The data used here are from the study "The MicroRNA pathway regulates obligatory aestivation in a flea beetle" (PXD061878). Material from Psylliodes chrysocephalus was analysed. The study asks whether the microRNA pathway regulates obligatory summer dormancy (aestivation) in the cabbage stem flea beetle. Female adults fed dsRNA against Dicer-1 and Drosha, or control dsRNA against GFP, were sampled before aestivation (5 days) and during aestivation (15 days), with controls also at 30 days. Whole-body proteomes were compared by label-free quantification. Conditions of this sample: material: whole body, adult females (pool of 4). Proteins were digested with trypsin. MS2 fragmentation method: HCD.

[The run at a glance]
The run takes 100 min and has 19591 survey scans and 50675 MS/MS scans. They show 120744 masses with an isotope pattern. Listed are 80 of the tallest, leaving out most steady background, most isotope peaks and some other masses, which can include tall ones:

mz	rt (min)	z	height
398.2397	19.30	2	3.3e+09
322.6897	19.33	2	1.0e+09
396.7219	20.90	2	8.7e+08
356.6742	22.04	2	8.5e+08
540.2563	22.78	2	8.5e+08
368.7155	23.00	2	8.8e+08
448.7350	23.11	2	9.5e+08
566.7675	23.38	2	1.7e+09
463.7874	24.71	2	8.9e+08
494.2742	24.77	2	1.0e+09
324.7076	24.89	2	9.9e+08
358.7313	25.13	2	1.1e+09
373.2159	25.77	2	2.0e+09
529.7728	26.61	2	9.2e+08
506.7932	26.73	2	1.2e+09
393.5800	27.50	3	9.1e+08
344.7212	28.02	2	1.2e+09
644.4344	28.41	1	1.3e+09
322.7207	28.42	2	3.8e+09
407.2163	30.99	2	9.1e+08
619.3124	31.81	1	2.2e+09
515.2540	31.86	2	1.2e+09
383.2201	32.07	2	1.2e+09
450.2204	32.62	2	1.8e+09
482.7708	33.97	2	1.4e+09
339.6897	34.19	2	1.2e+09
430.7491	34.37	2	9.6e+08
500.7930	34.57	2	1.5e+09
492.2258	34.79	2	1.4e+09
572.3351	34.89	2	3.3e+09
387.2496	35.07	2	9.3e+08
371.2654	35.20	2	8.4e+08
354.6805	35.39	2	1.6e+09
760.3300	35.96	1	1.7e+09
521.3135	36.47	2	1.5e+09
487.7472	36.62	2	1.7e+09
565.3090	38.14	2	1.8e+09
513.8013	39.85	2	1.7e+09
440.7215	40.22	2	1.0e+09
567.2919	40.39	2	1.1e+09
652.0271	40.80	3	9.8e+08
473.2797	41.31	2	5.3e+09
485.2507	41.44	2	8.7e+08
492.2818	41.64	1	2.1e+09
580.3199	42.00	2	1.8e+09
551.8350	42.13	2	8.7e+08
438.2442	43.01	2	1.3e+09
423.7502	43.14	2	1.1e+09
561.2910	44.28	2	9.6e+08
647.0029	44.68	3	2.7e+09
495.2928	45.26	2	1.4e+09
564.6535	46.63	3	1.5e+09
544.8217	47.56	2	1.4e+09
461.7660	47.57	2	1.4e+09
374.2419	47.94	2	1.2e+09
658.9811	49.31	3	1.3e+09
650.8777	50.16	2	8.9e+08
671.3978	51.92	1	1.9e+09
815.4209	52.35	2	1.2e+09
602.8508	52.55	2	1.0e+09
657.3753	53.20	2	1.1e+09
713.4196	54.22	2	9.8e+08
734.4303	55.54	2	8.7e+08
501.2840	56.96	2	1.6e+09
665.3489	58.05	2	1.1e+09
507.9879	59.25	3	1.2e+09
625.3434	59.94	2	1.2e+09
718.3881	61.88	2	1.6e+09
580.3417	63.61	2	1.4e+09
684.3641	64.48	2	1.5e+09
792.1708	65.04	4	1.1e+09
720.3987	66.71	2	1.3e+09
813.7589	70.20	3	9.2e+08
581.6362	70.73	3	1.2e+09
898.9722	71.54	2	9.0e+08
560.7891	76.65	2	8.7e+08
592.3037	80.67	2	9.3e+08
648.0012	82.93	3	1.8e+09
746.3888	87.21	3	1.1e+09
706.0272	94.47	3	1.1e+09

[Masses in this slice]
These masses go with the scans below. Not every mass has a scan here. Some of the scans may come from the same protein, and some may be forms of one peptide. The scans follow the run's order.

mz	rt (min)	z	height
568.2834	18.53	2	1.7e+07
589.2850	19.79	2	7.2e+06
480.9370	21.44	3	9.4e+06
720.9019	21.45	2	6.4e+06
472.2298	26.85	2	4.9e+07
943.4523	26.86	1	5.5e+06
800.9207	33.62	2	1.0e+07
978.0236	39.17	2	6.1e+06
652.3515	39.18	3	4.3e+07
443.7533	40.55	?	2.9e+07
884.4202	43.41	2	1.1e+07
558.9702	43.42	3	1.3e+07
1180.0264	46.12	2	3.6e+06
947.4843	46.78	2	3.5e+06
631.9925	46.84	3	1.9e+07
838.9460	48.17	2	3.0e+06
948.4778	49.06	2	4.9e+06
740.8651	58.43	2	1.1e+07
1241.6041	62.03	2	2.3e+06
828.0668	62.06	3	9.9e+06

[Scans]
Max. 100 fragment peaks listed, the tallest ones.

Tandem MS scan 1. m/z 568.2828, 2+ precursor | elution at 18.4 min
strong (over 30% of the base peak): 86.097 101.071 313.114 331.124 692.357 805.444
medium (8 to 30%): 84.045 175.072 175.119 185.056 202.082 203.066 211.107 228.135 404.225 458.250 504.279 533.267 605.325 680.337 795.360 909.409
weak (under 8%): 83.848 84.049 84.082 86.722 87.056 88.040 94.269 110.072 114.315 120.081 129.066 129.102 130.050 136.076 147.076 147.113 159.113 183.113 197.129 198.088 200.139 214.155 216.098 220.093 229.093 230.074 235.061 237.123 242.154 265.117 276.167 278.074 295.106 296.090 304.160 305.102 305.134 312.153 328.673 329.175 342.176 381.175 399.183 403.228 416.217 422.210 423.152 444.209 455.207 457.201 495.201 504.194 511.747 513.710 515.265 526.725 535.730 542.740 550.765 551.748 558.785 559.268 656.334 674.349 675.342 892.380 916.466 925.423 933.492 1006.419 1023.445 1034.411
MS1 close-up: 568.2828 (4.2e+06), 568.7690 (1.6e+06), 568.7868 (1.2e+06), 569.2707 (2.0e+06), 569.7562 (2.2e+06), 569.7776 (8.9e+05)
Assignments: y1 +R = 175.119, y2 +E = 304.160, y3 +V = 403.228, y4 +T = 504.279, y5 +T = 605.325, y6 +S = 692.357, y7 +I = 805.444, y8 +Q = 933.492, b2 +DS = 203.066, b3 +Q = 331.124, b4 +I = 444.209, y6-H2O = 674.349, y8-NH3 = 916.466, y8-H2O++ = 458.250, b2-H2O = 185.056, b3-H2O = 313.114, a1 = 88.040, a2 = 175.072, prec-H2O++ = 559.268, int. SQ-H2O = 198.088, int. SQ = 216.098, imm(E-H2O) = 84.045, imm(L/I) = 86.097, imm(Q) = 101.071
Sequences that fit:
* DSQISTTVER	99%

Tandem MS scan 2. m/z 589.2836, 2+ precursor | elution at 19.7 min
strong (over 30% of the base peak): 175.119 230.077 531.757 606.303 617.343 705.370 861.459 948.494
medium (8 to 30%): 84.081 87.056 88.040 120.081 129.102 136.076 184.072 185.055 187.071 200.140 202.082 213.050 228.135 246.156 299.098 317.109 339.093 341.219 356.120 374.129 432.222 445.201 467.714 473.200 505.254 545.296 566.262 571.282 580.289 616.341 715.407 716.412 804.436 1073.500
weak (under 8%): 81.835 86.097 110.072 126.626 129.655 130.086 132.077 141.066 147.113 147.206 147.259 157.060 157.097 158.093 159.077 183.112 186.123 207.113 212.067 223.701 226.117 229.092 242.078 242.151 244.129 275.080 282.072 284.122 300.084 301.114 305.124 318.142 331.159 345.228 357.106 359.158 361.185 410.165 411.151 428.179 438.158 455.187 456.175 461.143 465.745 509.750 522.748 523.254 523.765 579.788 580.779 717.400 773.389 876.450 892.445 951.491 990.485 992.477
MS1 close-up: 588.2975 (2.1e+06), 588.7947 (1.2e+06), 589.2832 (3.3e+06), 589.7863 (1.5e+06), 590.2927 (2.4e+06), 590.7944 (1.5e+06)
Assignments: y1 +R = 175.119, y2 +A = 246.156, y3 +V = 345.228, y4 +C[Carbamidomethyl] = 505.254, y5 +T = 606.303, y6 +V = 705.370, y7 +V = 804.436, y8 +G = 861.459, y9 +S = 948.494, b2 +ND = 230.077, b3 +S = 317.109, b4 +G = 374.129, b5 +V = 473.200, y1-NH3 = 158.093, y9-H2O++ = 465.745, y10-H2O++ = 523.254, b2-H2O = 212.067, b2-NH3 = 213.050, b3-H2O = 299.098, b3-NH3 = 300.084, b4-H2O = 356.120, b4-NH3 = 357.106, b5-H2O = 455.187, b5-NH3 = 456.175, a1 = 87.056, a2 = 202.082, a5 = 445.201, int. GV-CO = 129.102, int. GV = 157.097, int. SGV-H2O = 226.117, int. SGV = 244.129, int. DSGV = 359.158, imm(D) = 88.040
Sequences that fit:
* NDSGVVTC[Carbamidomethyl]VAR	99%

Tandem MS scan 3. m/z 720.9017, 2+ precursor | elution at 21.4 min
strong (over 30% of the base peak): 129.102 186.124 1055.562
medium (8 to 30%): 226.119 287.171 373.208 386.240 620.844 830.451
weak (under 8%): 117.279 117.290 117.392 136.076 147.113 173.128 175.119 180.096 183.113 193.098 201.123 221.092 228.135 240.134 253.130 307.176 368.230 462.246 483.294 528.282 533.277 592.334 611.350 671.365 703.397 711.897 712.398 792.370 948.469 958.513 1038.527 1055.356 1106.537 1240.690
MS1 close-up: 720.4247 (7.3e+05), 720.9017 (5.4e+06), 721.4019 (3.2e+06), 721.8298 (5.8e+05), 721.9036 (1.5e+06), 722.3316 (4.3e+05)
Assignments: y1 +R = 175.119, y3 +WT = 462.246, y4 +A = 533.277, y7 +PTV = 830.451, y8 +Q = 958.513, y9 +P = 1055.562, y9++ = 528.282, y10++ +K = 592.334, y11 +G = 1240.690, y11++ = 620.844, y12++ +T = 671.365, b2 +VT = 201.123, b4 +GK = 386.240, b5 +P = 483.294, b6 +Q = 611.350, y9-NH3 = 1038.527, b2-H2O = 183.113, b3-H2O = 240.134, b4-H2O = 368.230, a2 = 173.128, prec-H2O++ = 711.897, int. GK = 186.124, int. PQ = 226.119, int. TGK = 287.171, prec-H2O++ isotope = 712.398
Sequences that fit:
* VTGKPQPTVAWTR	99%

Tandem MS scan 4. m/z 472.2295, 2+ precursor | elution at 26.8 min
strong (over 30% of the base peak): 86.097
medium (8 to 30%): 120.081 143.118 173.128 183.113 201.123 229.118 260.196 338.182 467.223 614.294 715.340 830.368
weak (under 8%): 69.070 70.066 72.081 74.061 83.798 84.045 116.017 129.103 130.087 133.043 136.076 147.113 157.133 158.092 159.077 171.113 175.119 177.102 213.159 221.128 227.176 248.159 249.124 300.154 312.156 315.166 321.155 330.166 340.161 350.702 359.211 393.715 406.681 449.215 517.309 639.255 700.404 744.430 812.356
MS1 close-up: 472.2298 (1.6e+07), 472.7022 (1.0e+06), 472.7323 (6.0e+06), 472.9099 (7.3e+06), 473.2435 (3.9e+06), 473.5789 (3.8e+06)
Assignments: y1 +R = 175.119, y2 +Y = 338.182, y3 +E = 467.223, y4 +F = 614.294, y5 +T = 715.340, y6 +D = 830.368, b2 +ID = 229.118, b3 +T = 330.166, y1-NH3 = 158.092, y2-NH3 = 321.155, y3-H2O = 449.215, y6-H2O = 812.356, y6-H2O++ = 406.681, b3-H2O = 312.156, a2 = 201.123, int. TF-CO = 221.128, int. TF = 249.124, imm(T) = 74.061, imm(E-H2O) = 84.045, imm(L/I) = 86.097, imm(F) = 120.081, imm(Y) = 136.076
Sequences that fit:
* IDTFEYR	99%

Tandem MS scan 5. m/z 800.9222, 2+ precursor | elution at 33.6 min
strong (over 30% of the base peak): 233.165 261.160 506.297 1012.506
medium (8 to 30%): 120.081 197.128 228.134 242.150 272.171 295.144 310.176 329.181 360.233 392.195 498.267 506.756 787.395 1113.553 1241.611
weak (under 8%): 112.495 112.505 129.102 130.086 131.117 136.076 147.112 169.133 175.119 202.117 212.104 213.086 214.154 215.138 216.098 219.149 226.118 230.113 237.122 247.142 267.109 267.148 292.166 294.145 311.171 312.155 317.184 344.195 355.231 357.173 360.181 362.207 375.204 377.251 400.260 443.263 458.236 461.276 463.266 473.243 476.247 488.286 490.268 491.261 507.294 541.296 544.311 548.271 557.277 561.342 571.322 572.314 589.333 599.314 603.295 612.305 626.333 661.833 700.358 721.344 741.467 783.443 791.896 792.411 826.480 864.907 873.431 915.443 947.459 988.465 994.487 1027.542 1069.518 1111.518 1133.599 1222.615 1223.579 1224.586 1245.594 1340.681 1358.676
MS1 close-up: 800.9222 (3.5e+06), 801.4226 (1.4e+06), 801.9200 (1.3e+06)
Assignments: y1 +R = 175.119, y2 +P = 272.171, y4 +PE = 498.267, y5 +T = 599.314, y6 +T = 700.358, y7 +S = 787.395, y9 +PQ = 1012.506, y9++ = 506.756, y10 +T = 1113.553, y10++ = 557.277, y11 +Q = 1241.611, y12 +V = 1340.681, b2 +LF = 261.160, b4 +VQ = 488.286, b5 +T = 589.333, y9-H2O = 994.487, y10-H2O++ = 548.271, y11-NH3 = 1224.586, y11-H2O++ = 612.305, y12-H2O++ = 661.833, b5-H2O = 571.322, a2 = 233.165, a5 = 561.342, prec-NH3++ = 792.411, int. QT-CO = 202.117, int. QT-H2O = 212.104, int. QS = 216.098, int. FV-CO = 219.149, int. PQ = 226.118, int. VQ = 228.134, int. QT = 230.113, int. FV = 247.142, int. VQT-H2O = 311.171, int. VQT = 329.181, int. FVQ = 375.204, int. FVQT = 476.247, imm(F) = 120.081
Sequences that fit:
* LFVQTPQSTTPEPR	99%

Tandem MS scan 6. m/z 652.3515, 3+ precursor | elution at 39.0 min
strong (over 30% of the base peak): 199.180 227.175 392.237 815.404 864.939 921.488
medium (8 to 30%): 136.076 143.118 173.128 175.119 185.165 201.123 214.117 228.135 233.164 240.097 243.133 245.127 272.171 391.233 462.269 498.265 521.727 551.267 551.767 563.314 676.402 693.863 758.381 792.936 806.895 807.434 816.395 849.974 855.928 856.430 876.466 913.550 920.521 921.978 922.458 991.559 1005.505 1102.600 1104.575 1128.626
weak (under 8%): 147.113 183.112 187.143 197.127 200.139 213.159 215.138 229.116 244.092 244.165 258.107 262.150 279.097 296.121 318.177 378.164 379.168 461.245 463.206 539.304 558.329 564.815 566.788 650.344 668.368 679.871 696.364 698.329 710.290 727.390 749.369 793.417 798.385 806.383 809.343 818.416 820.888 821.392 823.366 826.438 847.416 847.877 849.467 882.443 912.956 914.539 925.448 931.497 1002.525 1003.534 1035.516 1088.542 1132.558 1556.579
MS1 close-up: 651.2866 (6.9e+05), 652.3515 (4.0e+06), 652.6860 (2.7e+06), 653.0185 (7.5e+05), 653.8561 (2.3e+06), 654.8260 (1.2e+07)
Assignments: y1 +R = 175.119, y2 +S = 262.150, y4 +TV = 462.269, y5 +T = 563.314, y6 +I = 676.402, y7 +M = 807.434, y8 +L = 920.521, y9 +A = 991.559, y10 +H = 1128.626, y10++ = 564.815, y12++ +GN = 650.344, y13++ +S = 693.863, y14++ +E = 758.381, y15++ +N = 815.404, y16++ +V = 864.939, y17++ +L = 921.488, b2 +IL = 227.175, b10 = 1035.516, y2-NH3 = 245.127, y14-H2O++ = 749.369, y15-NH3++ = 806.895, y16-H2O++ = 855.928, y16-NH3++ = 856.430, y17-NH3++ = 912.956, b7-NH3 = 696.364, b17-NH3++ = 882.443, a2 = 199.180, int. TV-CO = 173.128, int. TV-H2O = 183.112, int. LV-CO = 185.165, int. IT-CO = 187.143, int. IT-H2O = 197.127, int. TV = 201.123, int. LV = 213.159, int. VN = 214.117, int. IT = 215.138, int. NE = 244.092
Sequences that fit:
* ILVNESGNHALMITTVSR	99%

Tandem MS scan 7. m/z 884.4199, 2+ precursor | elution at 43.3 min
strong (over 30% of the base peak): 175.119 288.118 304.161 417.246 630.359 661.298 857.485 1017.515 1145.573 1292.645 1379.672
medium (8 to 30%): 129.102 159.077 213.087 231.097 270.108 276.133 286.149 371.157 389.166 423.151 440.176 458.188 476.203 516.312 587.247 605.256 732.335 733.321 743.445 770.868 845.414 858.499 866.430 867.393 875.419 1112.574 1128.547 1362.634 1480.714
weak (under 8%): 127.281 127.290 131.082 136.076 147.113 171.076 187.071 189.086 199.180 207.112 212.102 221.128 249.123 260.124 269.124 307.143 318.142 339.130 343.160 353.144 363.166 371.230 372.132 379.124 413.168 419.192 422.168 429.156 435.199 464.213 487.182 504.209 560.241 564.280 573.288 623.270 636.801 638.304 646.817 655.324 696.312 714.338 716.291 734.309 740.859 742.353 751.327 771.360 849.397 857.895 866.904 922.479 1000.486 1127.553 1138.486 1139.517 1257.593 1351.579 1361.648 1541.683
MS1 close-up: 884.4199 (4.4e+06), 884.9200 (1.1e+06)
Assignments: y1 +R = 175.119, y2 +E = 304.161, y3 +I = 417.246, y4 +V = 516.312, y5 +N = 630.359, y6 +L = 743.445, y7 +N = 857.485, y8 +C[Carbamidomethyl] = 1017.515, y9 +Q = 1145.573, y9++ = 573.288, y10 +F = 1292.645, y10++ = 646.817, y11 +S = 1379.672, y12 +T = 1480.714, y12++ = 740.859, b2 +TG = 159.077, b3 +E = 288.118, b4 +T = 389.166, b5 +S = 476.203, b6 +F = 623.270, b7 +Q = 751.327, b10 +C[Carbamidomethyl]NL = 1138.486, b12 +NV = 1351.579, y2-H2O = 286.149, y8-NH3 = 1000.486, y9-H2O = 1127.553, y9-NH3 = 1128.547, y9-H2O++ = 564.280, y10-NH3++ = 638.304, y11-H2O = 1361.648, y11-NH3 = 1362.634, b3-H2O = 270.108, b4-H2O = 371.157, b5-H2O = 458.188, b6-H2O = 605.256, b7-H2O = 733.321, b7-NH3 = 734.309, a2 = 131.082, a3 = 260.124, prec-H2O++ = 875.419, int. TS-H2O = 171.076, int. GE = 187.071, int. TS = 189.086, int. ET-H2O = 213.087, int. ET = 231.097, int. FQ = 276.133, int. SFQ = 363.166, int. TSFQ = 464.213
Sequences that fit:
* TGETSFQC[Carbamidomethyl]NLNVIER	99%

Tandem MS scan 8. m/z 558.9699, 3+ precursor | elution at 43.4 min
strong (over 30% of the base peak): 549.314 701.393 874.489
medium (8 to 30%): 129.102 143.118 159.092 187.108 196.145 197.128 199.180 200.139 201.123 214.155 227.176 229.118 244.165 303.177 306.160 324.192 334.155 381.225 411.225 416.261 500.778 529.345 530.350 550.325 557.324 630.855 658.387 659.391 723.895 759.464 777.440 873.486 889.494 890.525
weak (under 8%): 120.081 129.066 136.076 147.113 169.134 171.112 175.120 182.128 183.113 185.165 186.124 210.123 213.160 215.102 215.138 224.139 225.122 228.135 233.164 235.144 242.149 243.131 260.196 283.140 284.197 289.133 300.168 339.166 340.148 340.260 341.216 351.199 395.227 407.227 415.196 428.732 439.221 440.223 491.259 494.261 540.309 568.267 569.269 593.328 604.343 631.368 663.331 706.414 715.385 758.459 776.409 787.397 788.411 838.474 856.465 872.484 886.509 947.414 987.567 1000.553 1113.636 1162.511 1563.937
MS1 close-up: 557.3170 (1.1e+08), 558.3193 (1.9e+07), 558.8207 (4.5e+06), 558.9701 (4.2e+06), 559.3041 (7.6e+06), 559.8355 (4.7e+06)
Assignments: y1 +R = 175.120, y5 = 491.259, y6 +L = 604.343, y7 +P = 701.393, y7++ = 351.199, y9 +GK = 886.509, y10 +N = 1000.553, y10++ = 500.778, y11 +L = 1113.636, y11++ = 557.324, y12++ +F = 630.855, y13++ +W = 723.895, y14++ +E = 788.411, b2 +VE = 229.118, b3 +W = 415.196, y13-NH3++ = 715.385, a2 = 201.123, int. NGK = 300.168, imm(F) = 120.081, imm(W) = 159.092
Sequences that fit:
* VEWFLNGKPLAASSR	99%

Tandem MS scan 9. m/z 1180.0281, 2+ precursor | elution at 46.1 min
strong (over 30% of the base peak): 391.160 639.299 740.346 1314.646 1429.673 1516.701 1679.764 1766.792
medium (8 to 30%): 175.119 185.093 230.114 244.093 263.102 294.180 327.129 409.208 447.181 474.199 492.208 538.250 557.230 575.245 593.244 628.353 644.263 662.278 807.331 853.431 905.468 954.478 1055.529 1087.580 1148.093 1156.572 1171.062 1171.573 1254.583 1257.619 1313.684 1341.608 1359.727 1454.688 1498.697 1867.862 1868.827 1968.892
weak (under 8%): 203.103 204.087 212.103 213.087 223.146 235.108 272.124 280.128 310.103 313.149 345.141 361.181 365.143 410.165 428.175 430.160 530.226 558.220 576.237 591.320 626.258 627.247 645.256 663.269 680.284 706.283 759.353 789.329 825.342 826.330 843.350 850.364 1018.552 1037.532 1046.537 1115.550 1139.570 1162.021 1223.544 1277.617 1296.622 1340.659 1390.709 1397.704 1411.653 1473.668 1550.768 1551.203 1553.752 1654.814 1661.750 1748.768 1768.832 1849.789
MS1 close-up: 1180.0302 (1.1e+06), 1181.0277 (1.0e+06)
Assignments: y2 +FK = 294.180, y3 +D = 409.208, y4 +E = 538.250, y5 +T = 639.299, y6 +T = 740.346, y7 +I = 853.431, y8 +T = 954.478, y9 +T = 1055.529, y10 +T = 1156.572, y11 +T = 1257.619, y12 +G = 1314.646, y13 +N[Deamidated] = 1429.673, y14 +S = 1516.701, y15 +Y = 1679.764, y16 +S = 1766.792, y18 +TT = 1968.892, b2 +FD = 263.102, b3 +Q = 391.160, b4 +T = 492.208, b6 +TS = 680.284, b7 +Y = 843.350, y12-H2O = 1296.622, y13-H2O = 1411.653, y14-H2O = 1498.697, y15-H2O = 1661.750, b4-H2O = 474.199, b5-H2O = 575.245, b6-H2O = 662.278, b6-NH3 = 663.269, b7-H2O = 825.342, b7-NH3 = 826.330, a2 = 235.108, int. TT-H2O = 185.093, int. TT = 203.103, int. QT-H2O = 212.103, int. QT = 230.114, int. DQ = 244.093, int. DQT-H2O = 327.129, int. DQT = 345.141
Sequences that fit:
* FDQTTSYSN[Deamidated]GTTTTITTEDFK	99%

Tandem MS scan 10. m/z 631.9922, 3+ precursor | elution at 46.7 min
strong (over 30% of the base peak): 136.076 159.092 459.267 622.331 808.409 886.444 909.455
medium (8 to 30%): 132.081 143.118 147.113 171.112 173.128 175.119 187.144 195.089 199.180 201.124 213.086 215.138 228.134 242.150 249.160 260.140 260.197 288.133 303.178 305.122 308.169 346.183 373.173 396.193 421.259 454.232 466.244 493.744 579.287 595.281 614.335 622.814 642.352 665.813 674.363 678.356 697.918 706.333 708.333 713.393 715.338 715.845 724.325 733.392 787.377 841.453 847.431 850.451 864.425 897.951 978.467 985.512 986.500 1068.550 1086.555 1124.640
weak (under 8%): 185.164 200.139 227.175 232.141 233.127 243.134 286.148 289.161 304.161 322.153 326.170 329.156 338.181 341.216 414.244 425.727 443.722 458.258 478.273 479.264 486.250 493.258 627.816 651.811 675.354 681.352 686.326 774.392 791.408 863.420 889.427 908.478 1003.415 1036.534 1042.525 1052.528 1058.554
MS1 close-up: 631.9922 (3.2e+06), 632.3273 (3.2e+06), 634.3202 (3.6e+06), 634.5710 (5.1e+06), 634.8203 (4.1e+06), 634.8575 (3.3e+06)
Assignments: y1 +R = 175.119, y2 +G = 232.141, y3 +N = 346.183, y4 +I = 459.267, y5 +Y = 622.331, y6 +W = 808.409, y7 +T = 909.455, y14++ = 847.431, y15++ +T = 897.951, b2 +VT = 201.124, b4 +GR = 414.244, b6 +PY = 674.363, b8 +PD = 886.444, b8++ = 443.722, b9 +V = 985.512, b9++ = 493.258, b10 +T = 1086.555, y3-NH3 = 329.156, y6-NH3++ = 396.193, y15-NH3++ = 889.427, b10-H2O = 1068.550, b11-H2O++ = 627.816, a2 = 173.128, int. IN-CO = 200.139, int. PD = 213.086, int. IN = 228.134, int. TW-CO = 260.140, int. TW = 288.133, imm(Y) = 136.076, imm(W) = 159.092
Sequences that fit:
* VTGRPYPDVTWYINGR	99%

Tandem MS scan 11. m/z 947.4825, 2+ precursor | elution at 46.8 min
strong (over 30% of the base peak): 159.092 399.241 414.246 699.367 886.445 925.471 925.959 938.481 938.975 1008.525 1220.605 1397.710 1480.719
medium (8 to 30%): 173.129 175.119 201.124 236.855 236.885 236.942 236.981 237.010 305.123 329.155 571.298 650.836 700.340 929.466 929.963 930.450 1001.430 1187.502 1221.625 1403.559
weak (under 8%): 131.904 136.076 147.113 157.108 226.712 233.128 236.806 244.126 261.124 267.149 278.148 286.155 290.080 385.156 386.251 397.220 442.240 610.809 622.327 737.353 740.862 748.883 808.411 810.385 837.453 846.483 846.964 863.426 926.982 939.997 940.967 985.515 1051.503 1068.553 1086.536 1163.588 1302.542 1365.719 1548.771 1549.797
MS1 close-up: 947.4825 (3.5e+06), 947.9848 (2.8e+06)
Same neutral mass as scan 10, in a different charge state and at about the same time. Recurring here: scan 10's b2, b4, b8, b9, y1, y5 and y6.
Assignments: y1 +R = 175.119, y5 = 622.327, y6 +W = 808.411, y8 +VT = 1008.525, y10 +PD = 1220.605, y10++ = 610.809, y12 +PY = 1480.719, y12++ = 740.862, b2 +VT = 201.124, b4 +GR = 414.246, b8 = 886.445, b9 +V = 985.515, b13 = 1548.771, y1-H2O = 157.108, y3-NH3 = 329.155, y4-NH3 = 442.240, b4-NH3 = 397.220, b10-H2O = 1068.553, a2 = 173.129, a4 = 386.251, prec-H2O++ = 938.481, prec-NH3++ = 938.975, int. PY-CO = 233.128, int. PY = 261.124, imm(Y) = 136.076, imm(W) = 159.092
Sequences that fit:
* VTGRPYPDVTWYINGR	99%
Probable co-eluting peptide: SISGFTDWGEDEPNNAR, charge 2, m/z 947.91; its peaks: y5 = 571.298, y6 = 700.340, y9 = 1001.430, y10 = 1187.502, y11 = 1302.542

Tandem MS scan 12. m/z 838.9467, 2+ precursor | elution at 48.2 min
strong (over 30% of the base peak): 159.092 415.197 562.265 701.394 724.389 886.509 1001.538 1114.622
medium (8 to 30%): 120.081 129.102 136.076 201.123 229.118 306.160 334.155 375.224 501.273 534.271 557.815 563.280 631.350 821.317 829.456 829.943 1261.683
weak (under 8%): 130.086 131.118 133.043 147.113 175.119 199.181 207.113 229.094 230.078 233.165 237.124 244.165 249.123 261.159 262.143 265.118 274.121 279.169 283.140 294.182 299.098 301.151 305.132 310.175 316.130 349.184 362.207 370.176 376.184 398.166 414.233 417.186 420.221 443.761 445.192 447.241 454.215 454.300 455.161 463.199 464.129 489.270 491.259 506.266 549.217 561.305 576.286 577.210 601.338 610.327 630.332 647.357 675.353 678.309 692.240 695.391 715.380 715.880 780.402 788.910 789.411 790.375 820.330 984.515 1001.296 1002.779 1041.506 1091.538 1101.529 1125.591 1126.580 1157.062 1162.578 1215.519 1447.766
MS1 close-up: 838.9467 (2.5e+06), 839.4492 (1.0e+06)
Assignments: y1 +R = 175.119, y3 +SS = 349.184, y4 +A = 420.221, y5 +A = 491.259, y7 +PL = 701.394, y9 +GK = 886.509, y9++ = 443.761, y10 +N[Deamidated] = 1001.538, y10++ = 501.273, y11 +L = 1114.622, y11++ = 557.815, y12 +F = 1261.683, y12++ = 631.350, y13 +W = 1447.766, y13++ = 724.389, y14++ +E = 788.910, b2 +VE = 229.118, b3 +W = 415.197, b4 +F = 562.265, b5 +L = 675.353, b6 +N[Deamidated] = 790.375, y10-NH3 = 984.515, y13-H2O++ = 715.380, y13-NH3++ = 715.880, y14-NH3++ = 780.402, a2 = 201.123, a4 = 534.271, a5 = 647.357, int. FL-CO = 233.165, int. FL = 261.159, int. N[Deamidated]GK = 301.151, int. WF-CO = 306.160, int. EW = 316.130, int. WF = 334.155, int. FLN[Deamidated] = 376.184, int. LN[Deamidated]GK = 414.233, int. WFL = 447.241, int. EWF = 463.199, int. EWFL = 576.286, imm(F) = 120.081, imm(W) = 159.092, y14++ isotope = 789.411
Sequences that fit:
* VEWFLN[Deamidated]GKPLAASSR at M+1	90%

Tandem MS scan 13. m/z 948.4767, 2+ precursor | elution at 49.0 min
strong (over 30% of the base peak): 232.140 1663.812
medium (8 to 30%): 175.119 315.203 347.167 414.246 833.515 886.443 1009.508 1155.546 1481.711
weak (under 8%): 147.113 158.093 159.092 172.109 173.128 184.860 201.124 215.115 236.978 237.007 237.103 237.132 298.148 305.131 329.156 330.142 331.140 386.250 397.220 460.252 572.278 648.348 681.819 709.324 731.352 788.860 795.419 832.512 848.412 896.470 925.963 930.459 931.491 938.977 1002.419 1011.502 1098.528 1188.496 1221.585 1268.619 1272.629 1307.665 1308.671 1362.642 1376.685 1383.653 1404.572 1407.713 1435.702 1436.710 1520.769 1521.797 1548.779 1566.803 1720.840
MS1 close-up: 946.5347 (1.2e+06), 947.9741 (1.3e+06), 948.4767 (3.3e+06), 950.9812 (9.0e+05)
Assignments: y1 +R = 175.119, y2 +G = 232.140, y3 +N[Deamidated] = 347.167, y4 +I = 460.252, y8 = 1009.508, y10 +PD = 1221.585, y12 +PY = 1481.711, b2 +VT = 201.124, b4 +GR = 414.246, b8 = 886.443, b11 +VTW = 1272.629, b12 +Y = 1435.702, b13 +I = 1548.779, b14 +N[Deamidated] = 1663.812, b15 +G = 1720.840, y1-NH3 = 158.093, y2-NH3 = 215.115, y3-H2O = 329.156, y3-NH3 = 330.142, b4-NH3 = 397.220, a2 = 173.128, a4 = 386.250, a12 = 1407.713, prec-H2O++ = 938.977, imm(W) = 159.092, b12 isotope = 1436.710
Sequences that fit:
* VTGRPYPDVTWYIN[Deamidated]GR at M+1	90%

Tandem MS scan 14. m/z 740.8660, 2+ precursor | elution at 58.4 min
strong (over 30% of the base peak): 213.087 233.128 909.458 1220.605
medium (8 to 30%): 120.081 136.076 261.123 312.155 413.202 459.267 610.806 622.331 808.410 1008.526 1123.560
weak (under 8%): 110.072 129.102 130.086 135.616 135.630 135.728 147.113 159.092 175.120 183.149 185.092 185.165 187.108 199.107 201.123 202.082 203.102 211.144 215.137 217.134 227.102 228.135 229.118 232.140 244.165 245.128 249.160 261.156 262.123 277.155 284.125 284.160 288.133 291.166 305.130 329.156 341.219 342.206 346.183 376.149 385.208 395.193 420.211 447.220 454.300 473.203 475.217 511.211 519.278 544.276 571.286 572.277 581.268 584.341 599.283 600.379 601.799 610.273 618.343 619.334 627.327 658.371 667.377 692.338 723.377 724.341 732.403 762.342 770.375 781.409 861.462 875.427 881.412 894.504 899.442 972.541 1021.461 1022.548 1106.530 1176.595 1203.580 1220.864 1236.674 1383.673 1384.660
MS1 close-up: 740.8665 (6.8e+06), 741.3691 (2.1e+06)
Relative to scan 11, the neutral mass is about 413.23 Da lighter. Shared peaks include scan 11's y1, y5, y6, y8, y10 and y10++. Shifted by that mass: scan 11's b8 to 473.203 (b4 here), b9 to 572.277 (b5 here).
Assignments: y1 +R = 175.120, y2 +G = 232.140, y3 +N = 346.183, y4 +I = 459.267, y5 +Y = 622.331, y6 +W = 808.410, y7 +T = 909.458, y8 +V = 1008.526, y9 +D = 1123.560, y10 +P = 1220.605, y10++ = 610.806, y11 +Y = 1383.673, y11++ = 692.338, b2 +PY = 261.123, b4 +PD = 473.203, b5 +V = 572.277, y3-NH3 = 329.156, y9-NH3 = 1106.530, y10-NH3 = 1203.580, y10-H2O++ = 601.799, a2 = 233.128, a5 = 544.276, int. PD-CO = 185.092, int. VT = 201.123, int. PD = 213.087, int. IN = 228.135, int. YI-CO = 249.160, int. YI = 277.155, int. TW = 288.133, int. PDV = 312.155, int. YPD = 376.149, int. PDVT = 413.202, int. YPDV = 475.217, int. PDVTW = 599.283, int. PDVTWY = 762.342, imm(Y) = 136.076, imm(W) = 159.092
Sequences that fit:
* PYPDVTWYINGR	99%

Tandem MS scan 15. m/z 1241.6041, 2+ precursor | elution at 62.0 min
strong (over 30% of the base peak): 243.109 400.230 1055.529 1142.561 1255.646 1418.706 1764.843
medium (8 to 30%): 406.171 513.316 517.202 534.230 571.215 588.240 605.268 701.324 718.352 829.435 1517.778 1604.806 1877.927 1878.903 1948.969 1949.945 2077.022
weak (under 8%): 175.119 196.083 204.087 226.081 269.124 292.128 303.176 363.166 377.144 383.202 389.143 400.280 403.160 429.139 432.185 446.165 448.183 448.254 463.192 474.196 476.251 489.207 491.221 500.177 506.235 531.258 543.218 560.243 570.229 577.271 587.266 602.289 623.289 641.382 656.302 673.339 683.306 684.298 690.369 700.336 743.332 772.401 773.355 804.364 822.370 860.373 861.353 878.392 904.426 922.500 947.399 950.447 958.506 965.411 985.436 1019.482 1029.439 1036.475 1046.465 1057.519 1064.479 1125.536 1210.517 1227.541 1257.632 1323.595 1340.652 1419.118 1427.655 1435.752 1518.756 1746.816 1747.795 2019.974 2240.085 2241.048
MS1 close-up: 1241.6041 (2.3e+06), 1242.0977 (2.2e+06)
Assignments: y1 +R = 175.119, y2 +Q = 303.176, y3 +P = 400.230, y4 +I = 513.316, y5 +Q = 641.382, y7 +GM = 829.435, y9 +PE = 1055.529, y10 +S = 1142.561, y11 +I = 1255.646, y12 +Y = 1418.706, y13 +V = 1517.778, y14 +S = 1604.806, y15 +C[Carbamidomethyl] = 1764.843, y16 +I = 1877.927, y17 +A = 1948.969, y18 +A = 2019.974, y19 +G = 2077.022, y20 +Y = 2240.085, b2 +NQ = 243.109, b3 +Y = 406.171, b4 +G = 463.192, b5 +A = 534.230, b6 +A = 605.268, b7 +I = 718.352, b8 +C[Carbamidomethyl] = 878.392, b9 +S = 965.411, b10 +V = 1064.479, b11 +Y = 1227.541, b13 +IS = 1427.655, y3-NH3 = 383.202, y10-NH3 = 1125.536, y15-H2O = 1746.816, y15-NH3 = 1747.795, b2-NH3 = 226.081, b3-NH3 = 389.143, b4-NH3 = 446.165, b5-NH3 = 517.202, b6-NH3 = 588.240, b7-H2O = 700.336, b7-NH3 = 701.324, b8-H2O = 860.373, b8-NH3 = 861.353, b9-H2O = 947.399, b10-H2O = 1046.465, b11-NH3 = 1210.517, b12-NH3 = 1323.595, a5 = 506.235, a6 = 577.271, int. QY = 292.128, int. YGAA = 363.166, int. PEGMQI = 656.302
Sequences that fit:
* NQYGAAIC[Carbamidomethyl]SVYISPEGMQIPQR	90%

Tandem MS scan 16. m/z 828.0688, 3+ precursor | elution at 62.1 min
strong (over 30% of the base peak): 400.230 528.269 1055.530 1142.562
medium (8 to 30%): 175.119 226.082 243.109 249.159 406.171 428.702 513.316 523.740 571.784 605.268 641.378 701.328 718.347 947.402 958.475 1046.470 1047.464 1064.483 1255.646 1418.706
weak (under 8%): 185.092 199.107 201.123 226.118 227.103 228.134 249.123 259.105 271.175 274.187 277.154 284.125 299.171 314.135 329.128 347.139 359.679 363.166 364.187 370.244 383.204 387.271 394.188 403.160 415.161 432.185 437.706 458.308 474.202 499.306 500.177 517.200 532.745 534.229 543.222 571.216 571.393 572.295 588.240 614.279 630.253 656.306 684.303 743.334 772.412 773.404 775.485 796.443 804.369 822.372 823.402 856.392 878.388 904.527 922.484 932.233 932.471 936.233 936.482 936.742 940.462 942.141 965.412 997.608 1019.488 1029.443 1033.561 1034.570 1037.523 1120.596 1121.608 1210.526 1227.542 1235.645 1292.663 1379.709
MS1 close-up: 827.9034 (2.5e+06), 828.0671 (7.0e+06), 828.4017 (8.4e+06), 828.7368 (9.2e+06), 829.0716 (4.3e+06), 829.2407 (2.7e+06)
The same neutral mass as scan 15, at another charge and at about the same time. The peaks in common include that scan's y1, y3, y4, y5, y9, y10, y11 and y12.
Assignments: y1 +R = 175.119, y3 +PQ = 400.230, y4 +I = 513.316, y5 +Q = 641.378, y6 +M = 772.412, y8 +EG = 958.475, y9 +P = 1055.530, y9++ = 528.269, y10 +S = 1142.562, y10++ = 571.784, y11 +I = 1255.646, y12 +Y = 1418.706, b2 +NQ = 243.109, b3 +Y = 406.171, b5 +GA = 534.229, b6 +A = 605.268, b7 +I = 718.347, b8 +C[Carbamidomethyl] = 878.388, b9 +S = 965.412, b10 +V = 1064.483, b11 +Y = 1227.542, y3-NH3 = 383.204, y8-H2O = 940.462, y9-H2O = 1037.523, b2-NH3 = 226.082, b5-NH3 = 517.200, b6-NH3 = 588.240, b7-NH3 = 701.328, b9-H2O = 947.402, b10-H2O = 1046.470, b10-NH3 = 1047.464, b11-NH3 = 1210.526, int. SP = 185.092, int. PE-CO = 199.107, int. IS = 201.123, int. PQ = 226.118, int. PE = 227.103, int. YI-CO = 249.159, int. YI = 277.154, int. PEG = 284.125, int. SPE = 314.135, int. C[Carbamidomethyl]SV-H2O = 329.128, int. C[Carbamidomethyl]SV = 347.139, int. YGAA = 363.166, int. YIS = 364.187, int. PEGM = 415.161, int. PEGMQ = 543.222, int. PEGMQI = 656.306
Sequences that fit:
* NQYGAAIC[Carbamidomethyl]SVYISPEGMQIPQR	99%
Probable co-eluting peptide: EFSGNSEEGFLAIVR, charge 2, m/z 827.91; its peaks: y2 = 274.187, y3 = 387.271, y4 = 458.308, y5 = 571.393, y7 = 775.485, y8 = 904.527, y9 = 1033.561, y10 = 1120.596

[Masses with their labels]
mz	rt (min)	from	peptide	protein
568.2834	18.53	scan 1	DSQISTTVER	Titin (A0A9P0D1M7)
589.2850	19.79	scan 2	NDSGVVTC[Carbamidomethyl]VAR	Titin (A0A9P0D1M7)
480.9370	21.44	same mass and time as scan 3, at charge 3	VTGKPQPTVAWTR	Titin (A0A9P0D1M7)
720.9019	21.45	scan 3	VTGKPQPTVAWTR	Titin (A0A9P0D1M7)
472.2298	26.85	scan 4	IDTFEYR	Titin (A0A9P0D1M7)
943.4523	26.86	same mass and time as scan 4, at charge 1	IDTFEYR	Titin (A0A9P0D1M7)
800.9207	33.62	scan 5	LFVQTPQSTTPEPR	Titin (A0A9P0D1M7)
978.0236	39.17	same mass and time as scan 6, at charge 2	ILVNESGNHALMITTVSR	Titin (A0A9P0D1M7)
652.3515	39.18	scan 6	ILVNESGNHALMITTVSR	Titin (A0A9P0D1M7)
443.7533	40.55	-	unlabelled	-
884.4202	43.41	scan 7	TGETSFQC[Carbamidomethyl]NLNVIER	Titin (A0A9P0D1M7)
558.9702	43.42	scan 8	VEWFLNGKPLAASSR	Titin (A0A9P0D1M7)
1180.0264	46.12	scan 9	FDQTTSYSN[Deamidated]GTTTTITTEDFK	Titin (A0A9P0D1M7)
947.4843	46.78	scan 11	VTGRPYPDVTWYINGR	Titin (A0A9P0D1M7)
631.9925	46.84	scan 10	VTGRPYPDVTWYINGR	Titin (A0A9P0D1M7)
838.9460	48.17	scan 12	VEWFLN[Deamidated]GKPLAASSR at M+1	Titin (A0A9P0D1M7)
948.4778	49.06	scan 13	VTGRPYPDVTWYIN[Deamidated]GR at M+1	Titin (A0A9P0D1M7)
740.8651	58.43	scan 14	PYPDVTWYINGR	Titin (A0A9P0D1M7)
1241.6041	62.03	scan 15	NQYGAAIC[Carbamidomethyl]SVYISPEGMQIPQR	Titin (A0A9P0D1M7)
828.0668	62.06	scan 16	NQYGAAIC[Carbamidomethyl]SVYISPEGMQIPQR	Titin (A0A9P0D1M7)

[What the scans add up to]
- Scans 1, 2, 3, 4, 5, 6, 7, 8, 9, 10, 11, 12, 13, 14, 15 and 16: 12 peptides of Titin (PSYICH_LOCUS13344, A0A9P0D1M7). These scans cover residues 84-96, 139-160, 166-193, 213-222, 375-390, 400-428, 431-445, 538-551 and 630-644 of its 4818 residues.